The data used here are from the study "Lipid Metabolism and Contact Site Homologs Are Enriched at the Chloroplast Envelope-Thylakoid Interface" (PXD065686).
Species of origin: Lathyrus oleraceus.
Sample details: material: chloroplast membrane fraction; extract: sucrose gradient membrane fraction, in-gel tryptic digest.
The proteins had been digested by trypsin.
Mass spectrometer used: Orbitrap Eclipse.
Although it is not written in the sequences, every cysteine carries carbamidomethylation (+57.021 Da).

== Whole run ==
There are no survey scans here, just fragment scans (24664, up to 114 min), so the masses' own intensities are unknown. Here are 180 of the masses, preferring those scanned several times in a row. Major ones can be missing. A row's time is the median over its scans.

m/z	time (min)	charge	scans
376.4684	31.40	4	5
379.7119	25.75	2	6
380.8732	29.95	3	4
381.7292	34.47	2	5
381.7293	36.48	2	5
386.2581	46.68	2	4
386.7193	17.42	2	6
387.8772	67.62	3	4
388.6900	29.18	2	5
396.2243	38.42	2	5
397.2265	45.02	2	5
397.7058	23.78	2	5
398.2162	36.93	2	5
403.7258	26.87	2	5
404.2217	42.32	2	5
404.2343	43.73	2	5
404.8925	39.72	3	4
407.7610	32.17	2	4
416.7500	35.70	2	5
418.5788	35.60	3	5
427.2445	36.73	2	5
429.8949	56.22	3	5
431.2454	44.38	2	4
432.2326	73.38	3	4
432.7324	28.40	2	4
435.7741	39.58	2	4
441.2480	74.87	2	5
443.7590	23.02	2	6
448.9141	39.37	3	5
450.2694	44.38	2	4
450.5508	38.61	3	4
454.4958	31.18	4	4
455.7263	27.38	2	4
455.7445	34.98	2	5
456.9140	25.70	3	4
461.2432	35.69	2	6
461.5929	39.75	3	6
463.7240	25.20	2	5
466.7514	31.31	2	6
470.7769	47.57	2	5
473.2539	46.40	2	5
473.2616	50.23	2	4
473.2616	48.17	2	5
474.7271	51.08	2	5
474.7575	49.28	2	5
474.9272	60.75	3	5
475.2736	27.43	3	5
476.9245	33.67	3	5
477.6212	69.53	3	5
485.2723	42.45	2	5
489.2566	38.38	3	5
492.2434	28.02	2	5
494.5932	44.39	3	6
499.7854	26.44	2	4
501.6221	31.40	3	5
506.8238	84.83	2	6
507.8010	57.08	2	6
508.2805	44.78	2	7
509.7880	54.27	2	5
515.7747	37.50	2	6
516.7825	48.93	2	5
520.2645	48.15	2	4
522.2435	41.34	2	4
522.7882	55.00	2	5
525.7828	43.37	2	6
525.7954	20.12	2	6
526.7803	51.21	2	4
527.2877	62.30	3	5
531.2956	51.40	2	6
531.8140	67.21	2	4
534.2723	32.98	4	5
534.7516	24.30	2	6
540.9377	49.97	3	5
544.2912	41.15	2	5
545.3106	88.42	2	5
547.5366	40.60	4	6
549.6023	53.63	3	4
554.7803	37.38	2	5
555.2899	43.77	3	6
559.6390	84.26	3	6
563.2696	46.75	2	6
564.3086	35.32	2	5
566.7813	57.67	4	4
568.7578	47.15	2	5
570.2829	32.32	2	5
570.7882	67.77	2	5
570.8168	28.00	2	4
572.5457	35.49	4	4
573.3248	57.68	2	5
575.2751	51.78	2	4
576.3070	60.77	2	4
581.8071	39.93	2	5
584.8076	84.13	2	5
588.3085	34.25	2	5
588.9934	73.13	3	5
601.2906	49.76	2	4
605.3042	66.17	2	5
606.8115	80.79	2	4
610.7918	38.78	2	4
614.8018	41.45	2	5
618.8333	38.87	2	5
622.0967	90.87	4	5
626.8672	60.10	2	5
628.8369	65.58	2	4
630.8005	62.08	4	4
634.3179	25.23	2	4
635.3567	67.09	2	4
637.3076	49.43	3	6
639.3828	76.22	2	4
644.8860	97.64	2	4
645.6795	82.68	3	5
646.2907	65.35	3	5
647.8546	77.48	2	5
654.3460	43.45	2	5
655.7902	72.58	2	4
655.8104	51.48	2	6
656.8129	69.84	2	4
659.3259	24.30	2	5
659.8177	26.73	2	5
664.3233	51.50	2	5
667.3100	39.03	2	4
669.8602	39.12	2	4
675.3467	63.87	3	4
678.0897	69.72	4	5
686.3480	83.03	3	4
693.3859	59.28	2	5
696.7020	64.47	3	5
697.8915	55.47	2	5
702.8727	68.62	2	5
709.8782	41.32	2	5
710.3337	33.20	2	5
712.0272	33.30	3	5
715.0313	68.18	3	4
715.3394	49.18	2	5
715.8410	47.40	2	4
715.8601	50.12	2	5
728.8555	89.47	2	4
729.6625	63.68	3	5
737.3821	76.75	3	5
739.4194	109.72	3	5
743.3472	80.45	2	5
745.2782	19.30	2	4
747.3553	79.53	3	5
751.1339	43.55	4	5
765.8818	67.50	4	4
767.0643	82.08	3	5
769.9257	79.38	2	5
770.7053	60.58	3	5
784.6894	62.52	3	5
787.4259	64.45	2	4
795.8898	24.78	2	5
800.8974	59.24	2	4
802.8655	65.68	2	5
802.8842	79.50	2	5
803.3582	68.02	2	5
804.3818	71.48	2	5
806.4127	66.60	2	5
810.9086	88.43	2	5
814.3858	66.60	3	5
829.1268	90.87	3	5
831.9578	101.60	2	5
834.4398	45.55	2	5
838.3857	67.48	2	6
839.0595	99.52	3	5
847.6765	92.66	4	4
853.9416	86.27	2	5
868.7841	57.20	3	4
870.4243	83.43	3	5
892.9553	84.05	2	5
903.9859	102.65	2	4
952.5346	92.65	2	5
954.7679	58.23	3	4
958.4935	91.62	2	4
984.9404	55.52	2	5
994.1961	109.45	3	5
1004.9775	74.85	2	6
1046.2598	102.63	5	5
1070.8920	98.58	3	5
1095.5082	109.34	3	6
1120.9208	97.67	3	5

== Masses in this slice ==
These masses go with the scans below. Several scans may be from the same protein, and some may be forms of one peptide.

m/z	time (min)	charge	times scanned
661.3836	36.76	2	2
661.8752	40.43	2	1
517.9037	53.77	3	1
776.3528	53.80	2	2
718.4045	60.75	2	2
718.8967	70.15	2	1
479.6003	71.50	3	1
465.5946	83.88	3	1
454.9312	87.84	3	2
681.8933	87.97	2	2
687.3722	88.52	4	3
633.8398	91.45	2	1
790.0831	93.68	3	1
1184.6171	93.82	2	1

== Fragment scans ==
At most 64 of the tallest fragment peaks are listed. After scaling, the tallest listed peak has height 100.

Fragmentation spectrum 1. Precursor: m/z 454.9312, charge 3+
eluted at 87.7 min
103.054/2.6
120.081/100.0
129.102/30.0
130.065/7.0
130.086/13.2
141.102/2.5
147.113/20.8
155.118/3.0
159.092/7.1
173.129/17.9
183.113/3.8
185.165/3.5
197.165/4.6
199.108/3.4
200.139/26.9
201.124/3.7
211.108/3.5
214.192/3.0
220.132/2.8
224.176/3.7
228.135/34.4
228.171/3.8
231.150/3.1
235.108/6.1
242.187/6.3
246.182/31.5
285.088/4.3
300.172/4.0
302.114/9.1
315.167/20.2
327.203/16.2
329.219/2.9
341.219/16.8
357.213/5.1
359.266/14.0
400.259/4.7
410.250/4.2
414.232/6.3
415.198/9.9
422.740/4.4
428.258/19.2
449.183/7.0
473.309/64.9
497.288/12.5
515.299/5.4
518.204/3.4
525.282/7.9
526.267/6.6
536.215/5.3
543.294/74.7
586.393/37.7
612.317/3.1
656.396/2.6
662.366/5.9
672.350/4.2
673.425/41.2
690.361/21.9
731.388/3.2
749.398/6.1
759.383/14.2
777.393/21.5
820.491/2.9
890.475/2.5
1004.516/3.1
Interpretation: KLWDFSINLVK - confident
From: Short-chain dehydrogenase TIC 32, chloroplastic (TIC32, Q6RVV4)
Assignments: 120.08 Imm-F, 129.10 y1-H2O, 130.09 y1-NH3, 147.11 y1, 159.09 Imm-W, 173.13 int(SI-CO), 183.11 int(SI-H2O), 200.14 int(IN-CO), 201.12 int(SI), 214.19 a2, 224.18 b2-H2O, 228.14 int(IN), 228.17 y2-H2O, 235.11 int(FS), 242.19 b2, 246.18 y2, 300.17 int(LW), 302.11 int(WD), 315.17 int(SIN), 327.20 int(NLV), 341.22 int(INL), 359.27 y3, 415.20 int(LWD), 449.18 int(WDF), 473.31 y4, 515.30 a4, 525.28 b4-H2O, 526.27 b4-NH3, 536.22 int(WDFS), 543.29 b4, 586.39 y5, 656.40 y6-NH3, 662.37 a5, 672.35 b5-H2O, 673.43 y6, 690.36 b5, 749.40 a6, 759.38 b6-H2O, 777.39 b6, 820.49 y7, 890.48 b7, 1004.52 b8

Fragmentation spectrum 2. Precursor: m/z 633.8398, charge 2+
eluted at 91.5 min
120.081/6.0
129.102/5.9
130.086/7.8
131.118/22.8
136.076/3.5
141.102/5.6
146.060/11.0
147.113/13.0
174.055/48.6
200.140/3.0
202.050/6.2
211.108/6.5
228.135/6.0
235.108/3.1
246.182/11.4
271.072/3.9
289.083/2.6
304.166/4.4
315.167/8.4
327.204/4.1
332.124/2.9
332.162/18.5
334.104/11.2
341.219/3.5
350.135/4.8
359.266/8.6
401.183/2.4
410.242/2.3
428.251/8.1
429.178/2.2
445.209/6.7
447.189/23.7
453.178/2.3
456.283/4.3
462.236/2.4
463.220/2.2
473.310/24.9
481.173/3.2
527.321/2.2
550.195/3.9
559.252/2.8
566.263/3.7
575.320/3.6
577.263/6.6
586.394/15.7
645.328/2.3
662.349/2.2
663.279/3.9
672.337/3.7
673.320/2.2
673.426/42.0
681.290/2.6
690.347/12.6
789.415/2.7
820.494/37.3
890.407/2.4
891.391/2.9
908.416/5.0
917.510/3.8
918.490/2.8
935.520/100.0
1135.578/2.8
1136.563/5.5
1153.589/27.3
Relative to scan 1, the neutral mass is about 96.11 Da lighter. The peaks in common include that scan's y1, y2, y3, y4, y5, y6 and y7. Moved by the same mass: scan 1's b4 to 447.19 (b3 here), b6 to 681.29 (b5 here), b8 to 908.42 (b7 here).
Interpretation: LW(+31.99)DFSINLVK - probable
From: Short-chain dehydrogenase TIC 32, chloroplastic (TIC32, Q6RVV4)
Assignments: 120.08 Imm-F, 129.10 y1-H2O, 130.09 y1-NH3, 147.11 y1, 200.14 int(IN-CO), 228.14 int(IN), 235.11 int(FS), 246.18 y2, 304.17 a2, 315.17 int(SIN), 327.20 int(NLV), 332.12 int(DFS-H2O), 332.16 b2, 334.10 int(W(+31.99)D), 341.22 int(INL), 350.14 int(DFS), 359.27 y3, 428.25 int(SINL), 429.18 b3-H2O, 447.19 b3, 456.28 y4-NH3, 462.24 int(FSIN), 463.22 int(DFSI), 473.31 y4, 481.17 int(W(+31.99)DF), 586.39 y5, 663.28 b5-H2O, 673.43 y6, 681.29 b5, 820.49 y7, 890.41 b7-H2O, 891.39 b7-NH3, 908.42 b7, 917.51 y8-H2O, 918.49 y8-NH3, 935.52 y8, 1135.58 y9-H2O, 1136.56 y9-NH3, 1153.59 y9

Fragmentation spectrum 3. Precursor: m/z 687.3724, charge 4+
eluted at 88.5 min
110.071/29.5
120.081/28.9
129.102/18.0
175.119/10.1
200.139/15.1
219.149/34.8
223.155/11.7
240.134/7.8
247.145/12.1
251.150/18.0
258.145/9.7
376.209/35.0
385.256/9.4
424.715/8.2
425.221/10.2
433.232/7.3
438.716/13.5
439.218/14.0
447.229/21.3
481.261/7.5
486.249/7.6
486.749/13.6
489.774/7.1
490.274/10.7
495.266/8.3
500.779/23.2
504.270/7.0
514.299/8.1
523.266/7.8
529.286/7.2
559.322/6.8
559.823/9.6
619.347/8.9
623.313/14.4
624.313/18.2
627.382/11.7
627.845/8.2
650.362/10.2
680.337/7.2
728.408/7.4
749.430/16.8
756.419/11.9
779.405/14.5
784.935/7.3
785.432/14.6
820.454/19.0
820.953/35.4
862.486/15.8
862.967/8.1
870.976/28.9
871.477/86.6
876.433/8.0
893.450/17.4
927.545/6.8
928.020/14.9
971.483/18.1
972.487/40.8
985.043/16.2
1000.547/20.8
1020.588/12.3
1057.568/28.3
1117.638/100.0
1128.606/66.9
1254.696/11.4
Interpretation: HLKEDGVNITANSLHPGTIVTNLFR - confident
From: Short-chain dehydrogenase TIC 32, chloroplastic (TIC32, Q6RVV4)
Assignments: 110.07 Imm-H, 120.08 Imm-F, 175.12 y1, 223.16 a2, 251.15 b2, 438.72 b8-NH3(2+), 439.22 b8-NH3(2+) M+1, 447.23 b8(2+), 490.27 b4-H2O, 559.32 y10(2+), 619.35 y11-NH3(2+), 623.31 b5, 627.85 y11(2+), 650.36 y5, 680.34 b6, 749.43 y6, 779.41 b7, 784.94 y14(2+), 820.45 y15(2+), 820.95 y15(2+) M+1, 870.98 y16(2+), 876.43 b8-NH3, 893.45 b8, 1020.59 y9, 1117.64 y10, 1254.70 y11
Looks chimeric with: FVAGPFEIEPIR, charge 2, m/z 687.87; its peaks: 247.15 b2, 385.26 y3, 514.30 y4, 627.38 y5, 1000.55 y8, 1057.57 y9, 1128.61 y10

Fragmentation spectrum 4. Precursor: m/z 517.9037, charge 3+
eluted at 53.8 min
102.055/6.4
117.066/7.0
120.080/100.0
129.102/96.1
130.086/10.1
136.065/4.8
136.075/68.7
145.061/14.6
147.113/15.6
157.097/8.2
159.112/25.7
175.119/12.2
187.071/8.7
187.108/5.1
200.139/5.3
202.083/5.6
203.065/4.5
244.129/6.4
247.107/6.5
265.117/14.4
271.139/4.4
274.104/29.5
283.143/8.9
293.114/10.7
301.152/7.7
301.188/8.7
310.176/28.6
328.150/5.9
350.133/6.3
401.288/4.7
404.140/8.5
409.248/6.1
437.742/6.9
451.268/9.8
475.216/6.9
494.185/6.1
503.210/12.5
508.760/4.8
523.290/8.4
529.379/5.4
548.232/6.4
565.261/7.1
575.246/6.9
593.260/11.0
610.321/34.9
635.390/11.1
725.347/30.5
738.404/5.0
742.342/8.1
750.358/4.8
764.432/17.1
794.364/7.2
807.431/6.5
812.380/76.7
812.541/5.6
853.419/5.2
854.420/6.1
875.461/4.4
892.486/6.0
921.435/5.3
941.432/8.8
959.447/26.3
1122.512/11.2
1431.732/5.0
Interpretation: GVSGEYFSDSNVYK - confident
From: Short-chain dehydrogenase TIC 32, chloroplastic (TIC32, Q6RVV4)
Assignments: 102.06 Imm-E, 117.07 int(SG-CO), 120.08 Imm-F, 129.10 a2, 130.09 y1-NH3, 136.08 Imm-Y, 145.06 int(SG), 147.11 y1, 157.10 b2, 159.11 int(VS-CO), 187.07 int(GE), 187.11 int(VS), 202.08 int(SN), 203.07 int(SD), 244.13 b3, 265.12 int(EY-CO), 274.10 int(SGE), 283.14 b4-H2O, 293.11 int(EY), 301.15 b4, 310.18 y2, 350.13 int(GEY), 404.14 int(SDSN), 409.25 y3, 523.29 y4, 565.26 a6, 575.25 b6-H2O, 593.26 b6, 610.32 y5, 725.35 y6, 794.36 y7-H2O, 812.38 y7, 941.43 y8-H2O, 959.45 y8, 1122.51 y9

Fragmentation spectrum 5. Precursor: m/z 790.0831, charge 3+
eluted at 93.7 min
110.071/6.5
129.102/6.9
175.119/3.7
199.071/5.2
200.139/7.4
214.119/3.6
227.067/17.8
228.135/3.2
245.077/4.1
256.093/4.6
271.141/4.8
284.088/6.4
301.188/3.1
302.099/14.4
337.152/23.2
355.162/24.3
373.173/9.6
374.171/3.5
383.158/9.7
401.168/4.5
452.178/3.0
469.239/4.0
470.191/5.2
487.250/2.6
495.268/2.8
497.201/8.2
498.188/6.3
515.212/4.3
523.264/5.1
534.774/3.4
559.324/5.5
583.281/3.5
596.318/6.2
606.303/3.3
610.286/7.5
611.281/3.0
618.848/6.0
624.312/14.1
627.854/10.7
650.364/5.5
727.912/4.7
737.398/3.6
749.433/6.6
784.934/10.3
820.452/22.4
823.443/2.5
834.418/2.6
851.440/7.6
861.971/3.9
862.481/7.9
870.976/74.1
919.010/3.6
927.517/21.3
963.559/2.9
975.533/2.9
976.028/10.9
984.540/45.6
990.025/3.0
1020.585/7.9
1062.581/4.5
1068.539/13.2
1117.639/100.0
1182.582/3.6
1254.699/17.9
Compared with scan 3, this peptide measures about 378.23 Da lighter. The peaks in common include scan 3's y9, y10, y10(2+), y11, y11(2+), y14(2+), y15(2+) and y16(2+). Moved by the same mass: scan 3's b5 to 245.08 (b2 here), b6 to 302.10 (b3 here), b7 to 401.17 (b4 here), b8 to 515.21 (b5 here).
Interpretation: EDGVNITANSLHPGTIVTNLFR - confident
From: Short-chain dehydrogenase TIC 32, chloroplastic (TIC32, Q6RVV4)
Assignments: 110.07 Imm-H, 175.12 y1, 200.14 int(NI-CO), 214.12 int(VN), 227.07 b2-H2O, 228.14 int(NI), 245.08 b2, 271.14 int(GVN), 284.09 b3-H2O, 302.10 b3, 373.17 a4, 374.17 int(TANS), 383.16 b4-H2O, 401.17 b4, 497.20 b5-H2O, 498.19 b5-NH3, 515.21 b5, 559.32 y10(2+), 610.29 b6-H2O, 618.85 y11-H2O(2+), 627.85 y11(2+), 650.36 y5, 727.91 y13(2+), 749.43 y6, 784.93 y14(2+), 820.45 y15(2+), 861.97 y16-H2O(2+), 870.98 y16(2+), 919.01 y17-NH3(2+), 927.52 y17(2+), 963.56 y8, 975.53 y18-H2O(2+), 976.03 y18-NH3(2+), 984.54 y18(2+), 1020.59 y9, 1062.58 y20(2+), 1117.64 y10, 1254.70 y11

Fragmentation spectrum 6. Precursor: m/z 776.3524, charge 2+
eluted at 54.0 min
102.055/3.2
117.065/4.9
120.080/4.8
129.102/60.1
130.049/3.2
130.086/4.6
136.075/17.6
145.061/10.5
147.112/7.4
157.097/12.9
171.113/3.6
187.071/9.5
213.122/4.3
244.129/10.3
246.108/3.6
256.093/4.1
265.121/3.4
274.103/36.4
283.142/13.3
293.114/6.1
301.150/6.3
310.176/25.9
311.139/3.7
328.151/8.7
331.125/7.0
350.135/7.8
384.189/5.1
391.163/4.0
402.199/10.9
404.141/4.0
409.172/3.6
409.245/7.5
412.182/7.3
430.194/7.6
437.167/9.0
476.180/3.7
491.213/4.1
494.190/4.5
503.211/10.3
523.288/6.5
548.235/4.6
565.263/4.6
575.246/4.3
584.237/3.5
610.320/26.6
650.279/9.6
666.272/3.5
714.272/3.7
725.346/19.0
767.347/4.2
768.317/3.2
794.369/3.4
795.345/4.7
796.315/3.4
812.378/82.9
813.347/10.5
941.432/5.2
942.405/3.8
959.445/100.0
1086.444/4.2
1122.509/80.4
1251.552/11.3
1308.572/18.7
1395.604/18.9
Same neutral mass as scan 4, at another charge and at about the same time. Recurring here: that scan's y2, y3, y4, y5, y6, y7, y8 and y9.
Interpretation: GVSGEYFSDSNVYK - confident
From: Short-chain dehydrogenase TIC 32, chloroplastic (TIC32, Q6RVV4)
Assignments: 102.06 Imm-E, 117.07 int(SG-CO), 120.08 Imm-F, 129.10 a2, 130.09 y1-NH3, 136.08 Imm-Y, 145.06 int(SG), 147.11 y1, 157.10 b2, 187.07 int(GE), 244.13 b3, 256.09 int(SGE-H2O), 265.12 int(EY-CO), 274.10 int(SGE), 283.14 b4-H2O, 293.11 int(EY), 301.15 b4, 310.18 y2, 311.14 int(YF), 350.14 int(GEY), 402.20 a5, 404.14 int(SDSN), 409.25 y3, 412.18 b5-H2O, 430.19 b5, 437.17 int(SGEY), 523.29 y4, 575.25 b6-H2O, 610.32 y5, 725.35 y6, 767.35 precursor-H2O(2+), 794.37 y7-H2O, 795.35 y7-NH3, 812.38 y7, 941.43 y8-H2O, 959.45 y8, 1122.51 y9, 1251.55 y10, 1308.57 y11, 1395.60 y12

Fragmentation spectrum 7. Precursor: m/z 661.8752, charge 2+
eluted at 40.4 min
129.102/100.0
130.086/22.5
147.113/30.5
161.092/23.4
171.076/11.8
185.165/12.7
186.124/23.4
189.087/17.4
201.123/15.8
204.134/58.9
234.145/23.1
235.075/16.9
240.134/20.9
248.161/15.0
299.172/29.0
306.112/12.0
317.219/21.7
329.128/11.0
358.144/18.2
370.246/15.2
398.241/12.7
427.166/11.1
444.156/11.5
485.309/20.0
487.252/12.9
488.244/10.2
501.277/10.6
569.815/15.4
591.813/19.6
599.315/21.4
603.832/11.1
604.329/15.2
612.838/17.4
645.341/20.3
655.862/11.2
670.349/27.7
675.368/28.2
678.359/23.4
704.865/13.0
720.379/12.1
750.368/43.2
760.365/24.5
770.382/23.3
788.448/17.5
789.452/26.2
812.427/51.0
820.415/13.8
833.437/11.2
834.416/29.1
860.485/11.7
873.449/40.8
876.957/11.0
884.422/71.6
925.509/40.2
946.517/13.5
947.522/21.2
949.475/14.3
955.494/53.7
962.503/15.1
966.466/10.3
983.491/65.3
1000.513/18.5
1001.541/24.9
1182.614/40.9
Interpretation: LANVLHANQ(+0.98)LTK - possible; or LANVLHAN(+0.98)QLTK - unlikely
Too few site-determining ions to place the modification firmly.
From: Short-chain dehydrogenase TIC 32, chloroplastic (TIC32, Q6RVV4)
Assignments (best match): 129.10 y1-H2O, 130.09 y1-NH3, 147.11 y1, 248.16 y2, 299.17 b3, 370.25 a4, 398.24 b4, 569.82 y10(2+), 604.33 y5, 675.37 y6, 812.43 y7, 925.51 y8, 962.50 b9

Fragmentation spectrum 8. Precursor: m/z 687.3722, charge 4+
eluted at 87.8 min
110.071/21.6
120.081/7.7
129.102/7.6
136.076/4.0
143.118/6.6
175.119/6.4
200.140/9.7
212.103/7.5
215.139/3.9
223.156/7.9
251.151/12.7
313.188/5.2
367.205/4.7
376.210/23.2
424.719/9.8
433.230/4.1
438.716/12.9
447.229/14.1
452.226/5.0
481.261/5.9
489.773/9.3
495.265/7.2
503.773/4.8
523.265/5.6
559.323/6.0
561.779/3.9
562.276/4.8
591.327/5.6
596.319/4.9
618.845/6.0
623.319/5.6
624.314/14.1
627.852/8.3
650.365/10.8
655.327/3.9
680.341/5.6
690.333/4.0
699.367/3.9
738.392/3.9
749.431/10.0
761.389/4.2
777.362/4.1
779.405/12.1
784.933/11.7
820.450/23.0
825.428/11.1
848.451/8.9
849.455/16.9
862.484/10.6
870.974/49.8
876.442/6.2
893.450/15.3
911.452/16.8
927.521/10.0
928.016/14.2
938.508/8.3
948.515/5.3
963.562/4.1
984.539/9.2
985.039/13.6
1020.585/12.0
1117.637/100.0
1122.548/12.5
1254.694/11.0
The same precursor as scan 3. Recurring here: scan 3's y9, y10, y10(2+), y11, y11(2+), y14(2+), y15(2+) and y16(2+).
Interpretation: HLKEDGVNITANSLHPGTIVTNLFR - confident
From: Short-chain dehydrogenase TIC 32, chloroplastic (TIC32, Q6RVV4)
Assignments: 110.07 Imm-H, 120.08 Imm-F, 175.12 y1, 215.14 int(IT), 223.16 a2, 251.15 b2, 438.72 b8-NH3(2+), 447.23 b8(2+), 452.23 int(NSLH), 503.77 b9(2+), 559.32 y10(2+), 618.85 y11-H2O(2+), 623.32 b5, 627.85 y11(2+), 650.37 y5, 680.34 b6, 749.43 y6, 761.39 b7-H2O, 779.41 b7, 784.93 y14(2+), 820.45 y15(2+), 870.97 y16(2+), 893.45 b8, 927.52 y17(2+), 928.02 y17(2+) M+1, 963.56 y8, 984.54 y18(2+), 985.04 y18(2+) M+1, 1020.59 y9, 1117.64 y10, 1254.69 y11

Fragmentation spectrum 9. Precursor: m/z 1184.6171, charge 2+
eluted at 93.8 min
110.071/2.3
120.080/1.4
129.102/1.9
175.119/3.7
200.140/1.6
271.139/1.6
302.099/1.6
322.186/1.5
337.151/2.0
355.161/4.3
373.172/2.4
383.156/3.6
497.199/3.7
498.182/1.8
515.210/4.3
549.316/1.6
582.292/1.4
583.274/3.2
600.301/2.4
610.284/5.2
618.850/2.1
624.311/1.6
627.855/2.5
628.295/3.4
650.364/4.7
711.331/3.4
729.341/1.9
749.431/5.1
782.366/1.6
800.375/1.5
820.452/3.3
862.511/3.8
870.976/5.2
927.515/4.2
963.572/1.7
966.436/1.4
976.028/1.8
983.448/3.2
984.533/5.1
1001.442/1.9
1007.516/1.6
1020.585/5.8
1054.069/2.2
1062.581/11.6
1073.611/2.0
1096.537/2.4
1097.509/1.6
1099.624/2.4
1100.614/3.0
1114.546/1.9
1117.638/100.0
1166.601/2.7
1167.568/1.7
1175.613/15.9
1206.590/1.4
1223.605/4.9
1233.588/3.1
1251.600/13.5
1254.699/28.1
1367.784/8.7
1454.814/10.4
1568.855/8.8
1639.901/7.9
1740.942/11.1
The same neutral mass as scan 5, at another charge and at about the same time. Recurring here: that scan's y10, y11, y11(2+), y15(2+), y16(2+), y17(2+), y18(2+) and y20(2+).
Interpretation: EDGVNITANSLHPGTIVTNLFR - confident
From: Short-chain dehydrogenase TIC 32, chloroplastic (TIC32, Q6RVV4)
Assignments: 110.07 Imm-H, 120.08 Imm-F, 175.12 y1, 271.14 int(GVN), 302.10 b3, 322.19 y2, 383.16 b4-H2O, 497.20 b5-H2O, 498.18 b5-NH3, 515.21 b5, 549.32 y4, 600.30 a6, 610.28 b6-H2O, 618.85 y11-H2O(2+), 627.86 y11(2+), 628.30 b6, 650.36 y5, 711.33 b7-H2O, 729.34 b7, 749.43 y6, 782.37 b8-H2O, 800.38 b8, 820.45 y15(2+), 862.51 y7, 870.98 y16(2+), 927.52 y17(2+), 963.57 y8, 976.03 y18-NH3(2+), 983.45 b10-H2O, 984.53 y18(2+), 1001.44 b10, 1020.59 y9, 1054.07 y20-NH3(2+), 1062.58 y20(2+), 1096.54 b11-H2O, 1097.51 b11-NH3, 1099.62 y10-H2O, 1100.61 y10-NH3, 1114.55 b11, 1117.64 y10, 1175.61 precursor-H2O(2+), 1223.61 a12, 1233.59 b12-H2O, 1251.60 b12, 1254.70 y11, 1367.78 y12, 1454.81 y13, 1568.86 y14, 1639.90 y15, 1740.94 y16

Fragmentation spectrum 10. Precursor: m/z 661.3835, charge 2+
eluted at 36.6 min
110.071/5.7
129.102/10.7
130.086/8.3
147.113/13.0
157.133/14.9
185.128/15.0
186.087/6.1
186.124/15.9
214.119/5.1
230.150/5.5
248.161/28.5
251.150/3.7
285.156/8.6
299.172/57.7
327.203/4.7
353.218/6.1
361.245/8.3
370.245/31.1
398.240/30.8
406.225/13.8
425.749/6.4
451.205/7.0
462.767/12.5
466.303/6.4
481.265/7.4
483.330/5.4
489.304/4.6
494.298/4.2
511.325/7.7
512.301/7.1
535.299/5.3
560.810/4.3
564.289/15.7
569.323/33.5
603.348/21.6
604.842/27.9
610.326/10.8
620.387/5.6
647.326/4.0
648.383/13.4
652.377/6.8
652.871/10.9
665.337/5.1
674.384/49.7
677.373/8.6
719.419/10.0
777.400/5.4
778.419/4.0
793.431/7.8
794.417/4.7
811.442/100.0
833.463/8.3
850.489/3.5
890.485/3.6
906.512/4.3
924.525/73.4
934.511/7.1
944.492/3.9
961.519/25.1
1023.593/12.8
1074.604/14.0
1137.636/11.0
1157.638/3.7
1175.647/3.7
Interpretation: LANVLHANQLTK - confident
From: Short-chain dehydrogenase TIC 32, chloroplastic (TIC32, Q6RVV4)
Assignments: 110.07 Imm-H, 129.10 y1-H2O, 130.09 y1-NH3, 147.11 y1, 157.13 a2, 185.13 b2, 186.09 int(AN), 186.12 int(NV-CO), 214.12 int(NV), 230.15 y2-H2O, 248.16 y2, 251.15 int(LH), 285.16 int(ANV), 299.17 b3, 327.20 int(NVL), 361.25 y3, 370.25 a4, 398.24 b4, 406.23 y7(2+), 451.21 int(HANQ), 462.77 y8(2+), 481.27 b9(2+), 483.33 a5, 489.30 y4, 494.30 b5-NH3, 511.33 b5, 512.30 y9(2+), 560.81 y10-NH3(2+), 569.32 y10(2+), 603.35 y5, 604.84 y11(2+), 620.39 a6, 648.38 b6, 652.38 precursor-H2O(2+), 652.87 precursor-NH3(2+), 674.38 y6, 719.42 b7, 793.43 y7-H2O, 794.42 y7-NH3, 811.44 y7, 833.46 b8, 906.51 y8-H2O, 924.53 y8, 944.49 b9-NH3, 961.52 b9, 1023.59 y9, 1074.60 b10, 1137.64 y10, 1157.64 b11-H2O, 1175.65 b11

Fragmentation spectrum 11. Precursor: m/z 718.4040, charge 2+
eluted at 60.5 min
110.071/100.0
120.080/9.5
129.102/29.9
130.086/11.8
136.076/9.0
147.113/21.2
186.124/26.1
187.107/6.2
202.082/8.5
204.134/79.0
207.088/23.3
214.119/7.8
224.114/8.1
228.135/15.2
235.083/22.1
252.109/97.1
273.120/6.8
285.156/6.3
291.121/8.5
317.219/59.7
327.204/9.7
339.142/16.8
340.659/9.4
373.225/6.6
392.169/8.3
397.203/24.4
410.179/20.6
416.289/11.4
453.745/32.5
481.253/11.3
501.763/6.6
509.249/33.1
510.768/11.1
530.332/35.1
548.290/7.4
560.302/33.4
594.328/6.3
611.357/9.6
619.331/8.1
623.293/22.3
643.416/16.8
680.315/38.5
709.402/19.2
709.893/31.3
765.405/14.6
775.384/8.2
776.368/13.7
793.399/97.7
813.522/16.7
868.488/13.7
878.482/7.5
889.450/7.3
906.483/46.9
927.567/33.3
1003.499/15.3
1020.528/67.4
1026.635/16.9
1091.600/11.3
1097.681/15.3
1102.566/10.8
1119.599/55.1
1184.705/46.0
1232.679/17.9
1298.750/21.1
Interpretation: HNSAVNGLINVIGK - confident
From: Short-chain dehydrogenase TIC 32, chloroplastic (TIC32, Q6RVV4)
Assignments: 110.07 Imm-H, 129.10 y1-H2O, 130.09 y1-NH3, 147.11 y1, 186.12 y2-H2O, 187.11 y2-NH3, 202.08 int(NS), 204.13 y2, 214.12 int(VN), 224.11 a2, 228.14 int(IN), 235.08 b2-NH3, 252.11 b2, 273.12 int(NSA), 285.16 int(AVN), 317.22 y3, 327.20 int(INV), 339.14 b3, 340.66 b7(2+), 392.17 b4-H2O, 397.20 b8(2+), 410.18 b4, 416.29 y4, 453.75 b9(2+), 481.25 a5, 501.76 b10-H2O(2+), 509.25 b5, 510.77 b10(2+), 530.33 y5, 560.30 b11(2+), 623.29 b6, 643.42 y6, 680.32 b7, 709.40 precursor-H2O(2+), 709.89 precursor-NH3(2+), 765.41 a8, 775.38 b8-H2O, 776.37 b8-NH3, 793.40 b8, 813.52 y8, 878.48 a9, 889.45 b9-NH3, 906.48 b9, 927.57 y9, 1003.50 b10-NH3, 1020.53 b10, 1026.64 y10, 1091.60 a11, 1097.68 y11, 1102.57 b11-NH3, 1119.60 b11, 1184.71 y12, 1232.68 b12, 1298.75 y13

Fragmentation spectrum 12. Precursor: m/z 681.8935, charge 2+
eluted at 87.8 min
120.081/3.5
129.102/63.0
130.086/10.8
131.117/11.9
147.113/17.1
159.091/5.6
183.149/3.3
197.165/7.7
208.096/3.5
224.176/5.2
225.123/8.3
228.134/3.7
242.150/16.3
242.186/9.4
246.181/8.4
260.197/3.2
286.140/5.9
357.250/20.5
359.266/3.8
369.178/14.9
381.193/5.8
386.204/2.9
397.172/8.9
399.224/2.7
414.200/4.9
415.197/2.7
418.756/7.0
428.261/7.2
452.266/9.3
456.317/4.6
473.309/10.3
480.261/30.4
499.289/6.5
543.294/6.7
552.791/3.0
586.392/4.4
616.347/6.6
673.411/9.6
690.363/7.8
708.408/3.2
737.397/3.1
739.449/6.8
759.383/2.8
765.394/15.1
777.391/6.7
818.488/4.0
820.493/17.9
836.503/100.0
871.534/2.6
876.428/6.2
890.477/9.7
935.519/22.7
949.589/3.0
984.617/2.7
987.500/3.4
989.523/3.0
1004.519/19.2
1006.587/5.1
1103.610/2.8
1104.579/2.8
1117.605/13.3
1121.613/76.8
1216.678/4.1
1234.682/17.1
Same neutral mass as scan 1, in a different charge state and at about the same time. Shared peaks include that scan's b7, b8, y1, y2, y3, y4, y5 and y7.
Interpretation: KLWDFSINLVK - confident
From: Short-chain dehydrogenase TIC 32, chloroplastic (TIC32, Q6RVV4)
Assignments: 120.08 Imm-F, 129.10 y1-H2O, 130.09 y1-NH3, 147.11 y1, 159.09 Imm-W, 224.18 b2-H2O, 228.13 int(IN), 242.19 b2, 246.18 y2, 359.27 y3, 415.20 int(LWD), 428.26 b3, 473.31 y4, 543.29 b4, 552.79 y9-NH3(2+), 586.39 y5, 690.36 b5, 759.38 b6-H2O, 777.39 b6, 820.49 y7, 890.48 b7, 935.52 y8, 987.50 b8-NH3, 1004.52 b8, 1104.58 y9-NH3, 1117.61 b9, 1216.68 b10, 1234.68 y10

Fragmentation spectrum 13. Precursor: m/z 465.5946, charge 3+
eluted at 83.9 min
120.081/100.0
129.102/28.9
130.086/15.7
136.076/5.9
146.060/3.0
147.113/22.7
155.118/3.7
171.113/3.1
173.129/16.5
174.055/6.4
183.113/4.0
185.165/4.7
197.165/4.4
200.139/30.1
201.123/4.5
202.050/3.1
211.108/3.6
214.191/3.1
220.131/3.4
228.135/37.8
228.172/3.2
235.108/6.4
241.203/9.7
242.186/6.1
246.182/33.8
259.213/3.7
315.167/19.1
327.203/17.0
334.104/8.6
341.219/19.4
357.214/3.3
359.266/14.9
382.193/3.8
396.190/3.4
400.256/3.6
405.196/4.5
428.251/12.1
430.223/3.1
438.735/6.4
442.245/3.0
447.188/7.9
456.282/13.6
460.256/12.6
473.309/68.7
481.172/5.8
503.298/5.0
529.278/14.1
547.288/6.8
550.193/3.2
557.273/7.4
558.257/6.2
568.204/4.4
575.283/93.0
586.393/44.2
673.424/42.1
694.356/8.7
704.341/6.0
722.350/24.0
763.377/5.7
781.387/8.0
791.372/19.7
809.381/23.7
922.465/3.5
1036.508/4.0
Compared with scan 12, the neutral mass is about 31.99 Da heavier. Recurring here: that scan's b2, y1, y2, y3, y4 and y5. Moved by the same mass: scan 12's b3 to 460.26, b4 to 575.28, b5 to 722.35, b6 to 809.38, b7 to 922.47.
Interpretation: KLW(+31.99)DFSINLVK - probable
From: Short-chain dehydrogenase TIC 32, chloroplastic (TIC32, Q6RVV4)
Assignments: 120.08 Imm-F, 129.10 y1-H2O, 130.09 y1-NH3, 147.11 y1, 173.13 int(SI-CO), 183.11 int(SI-H2O), 200.14 int(IN-CO), 201.12 int(SI), 214.19 a2, 228.14 int(IN), 228.17 y2-H2O, 235.11 int(FS), 242.19 b2, 246.18 y2, 315.17 int(SIN), 327.20 int(NLV), 334.10 int(W(+31.99)D), 341.22 int(INL), 359.27 y3, 396.19 b6-H2O(2+), 405.20 b6(2+), 428.25 int(SINL), 442.25 b3-H2O, 447.19 int(LW(+31.99)D), 456.28 y4-NH3, 460.26 b3, 473.31 y4, 481.17 int(W(+31.99)DF), 547.29 a4, 557.27 b4-H2O, 558.26 b4-NH3, 568.20 int(W(+31.99)DFS), 575.28 b4, 586.39 y5, 673.42 y6, 694.36 a5, 704.34 b5-H2O, 722.35 b5, 781.39 a6, 791.37 b6-H2O, 809.38 b6, 922.47 b7, 1036.51 b8

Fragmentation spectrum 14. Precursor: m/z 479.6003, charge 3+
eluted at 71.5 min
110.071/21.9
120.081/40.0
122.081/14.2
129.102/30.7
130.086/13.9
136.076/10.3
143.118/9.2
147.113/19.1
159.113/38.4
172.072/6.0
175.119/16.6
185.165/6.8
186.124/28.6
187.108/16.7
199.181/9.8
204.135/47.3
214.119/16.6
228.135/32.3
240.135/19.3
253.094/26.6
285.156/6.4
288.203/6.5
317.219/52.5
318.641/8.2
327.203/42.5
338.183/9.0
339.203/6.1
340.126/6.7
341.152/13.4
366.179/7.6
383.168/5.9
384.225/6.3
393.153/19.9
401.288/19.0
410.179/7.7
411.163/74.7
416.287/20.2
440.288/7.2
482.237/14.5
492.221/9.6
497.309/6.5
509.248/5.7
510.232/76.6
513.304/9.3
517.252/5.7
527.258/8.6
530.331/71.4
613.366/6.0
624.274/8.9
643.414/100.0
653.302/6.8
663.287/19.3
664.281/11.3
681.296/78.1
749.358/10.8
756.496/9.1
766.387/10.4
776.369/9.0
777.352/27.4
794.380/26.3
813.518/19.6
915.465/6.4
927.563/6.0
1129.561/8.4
Compared with scan 11, the neutral mass is about 0.99 Da heavier. Shared peaks include that scan's y1, y2, y3, y4, y5, y6, y8 and y9. Moved by the same mass: that scan's b2 to 253.09, b3 to 340.13, b4 to 411.16, b5 to 510.23, b6 to 624.27.
Interpretation: HN(+0.98)SAVNGLINVIGK - confident
From: Short-chain dehydrogenase TIC 32, chloroplastic (TIC32, Q6RVV4)
Assignments: 110.07 Imm-H, 129.10 y1-H2O, 130.09 y1-NH3, 147.11 y1, 159.11 y3(2+), 172.07 int(NG), 186.12 y2-H2O, 187.11 y2-NH3, 204.14 y2, 214.12 int(VN), 228.14 int(IN), 253.09 b2, 285.16 int(AVN), 317.22 y3, 327.20 int(INV), 340.13 b3, 341.15 b7(2+), 383.17 a4, 384.23 int(VNGL), 393.15 b4-H2O, 411.16 b4, 416.29 y4, 440.29 int(LINV), 482.24 a5, 492.22 b5-H2O, 510.23 b5, 513.30 y5-NH3, 530.33 y5, 624.27 b6, 643.41 y6, 653.30 a7, 663.29 b7-H2O, 681.30 b7, 756.50 y7, 766.39 a8, 776.37 b8-H2O, 777.35 b8-NH3, 794.38 b8, 813.52 y8, 927.56 y9

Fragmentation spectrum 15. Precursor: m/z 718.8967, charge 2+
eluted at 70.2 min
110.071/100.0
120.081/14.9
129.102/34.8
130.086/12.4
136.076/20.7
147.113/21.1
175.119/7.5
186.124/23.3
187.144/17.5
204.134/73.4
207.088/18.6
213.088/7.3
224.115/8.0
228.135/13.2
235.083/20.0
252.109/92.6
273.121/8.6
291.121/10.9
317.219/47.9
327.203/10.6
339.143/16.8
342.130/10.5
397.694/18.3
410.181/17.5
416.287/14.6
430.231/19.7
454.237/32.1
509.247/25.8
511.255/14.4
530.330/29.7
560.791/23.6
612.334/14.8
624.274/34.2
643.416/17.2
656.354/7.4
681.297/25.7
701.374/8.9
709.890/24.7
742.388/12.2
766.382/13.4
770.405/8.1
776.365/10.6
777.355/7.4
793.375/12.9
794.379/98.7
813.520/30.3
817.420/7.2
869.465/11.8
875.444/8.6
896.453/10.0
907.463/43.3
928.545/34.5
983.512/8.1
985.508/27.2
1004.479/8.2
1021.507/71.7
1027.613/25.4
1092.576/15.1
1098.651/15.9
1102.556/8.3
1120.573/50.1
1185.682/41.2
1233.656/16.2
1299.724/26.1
Same neutral mass as scan 14, in a different charge state. A modification may sit on another residue here, which would move the fragments between the two sites. Recurring here: that scan's b8, y1, y2, y3, y4, y5, y6 and y8.
Interpretation: HNSAVN(+0.98)GLINVIGK - confident
From: Short-chain dehydrogenase TIC 32, chloroplastic (TIC32, Q6RVV4)
Assignments: 110.07 Imm-H, 129.10 y1-H2O, 130.09 y1-NH3, 147.11 y1, 186.12 y2-H2O, 204.13 y2, 224.12 a2, 228.14 int(IN), 235.08 b2-NH3, 252.11 b2, 273.12 int(NSA), 317.22 y3, 327.20 int(INV), 339.14 b3, 397.69 b8(2+), 410.18 b4, 416.29 y4, 454.24 b9(2+), 509.25 b5, 511.26 b10(2+), 530.33 y5, 560.79 b11(2+), 624.27 b6, 643.42 y6, 681.30 b7, 709.89 precursor-H2O(2+), 766.38 a8, 776.37 b8-H2O, 777.36 b8-NH3, 794.38 b8, 813.52 y8, 907.46 b9, 928.55 y9, 1004.48 b10-NH3, 1021.51 b10, 1027.61 y10, 1092.58 a11, 1098.65 y11, 1102.56 b11-H2O, 1120.57 b11, 1185.68 y12, 1233.66 b12, 1299.72 y13

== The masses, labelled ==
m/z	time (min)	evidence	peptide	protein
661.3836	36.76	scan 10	LANVLHANQLTK	TIC32
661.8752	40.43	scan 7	LANVLHANQ(+0.98)LTK (site uncertain)	TIC32
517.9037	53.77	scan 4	GVSGEYFSDSNVYK	TIC32
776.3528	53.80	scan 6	GVSGEYFSDSNVYK	TIC32
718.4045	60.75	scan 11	HNSAVNGLINVIGK	TIC32
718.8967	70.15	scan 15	HNSAVN(+0.98)GLINVIGK	TIC32
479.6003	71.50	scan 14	HN(+0.98)SAVNGLINVIGK	TIC32
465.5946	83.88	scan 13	KLW(+31.99)DFSINLVK	TIC32
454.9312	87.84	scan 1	KLWDFSINLVK	TIC32
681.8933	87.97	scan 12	KLWDFSINLVK	TIC32
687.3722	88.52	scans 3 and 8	HLKEDGVNITANSLHPGTIVTNLFR	TIC32
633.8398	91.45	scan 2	LW(+31.99)DFSINLVK	TIC32
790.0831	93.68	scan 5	EDGVNITANSLHPGTIVTNLFR	TIC32
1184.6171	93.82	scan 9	EDGVNITANSLHPGTIVTNLFR	TIC32

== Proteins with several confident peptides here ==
- Scans 1, 2, 3, 4, 5, 6, 7, 8, 9, 10, 11, 12, 13, 14 and 15: 7 peptides of Short-chain dehydrogenase TIC 32, chloroplastic (TIC32, Q6RVV4). These scans cover residues 204-254, 278-291 and 304-314 of its 316 residues.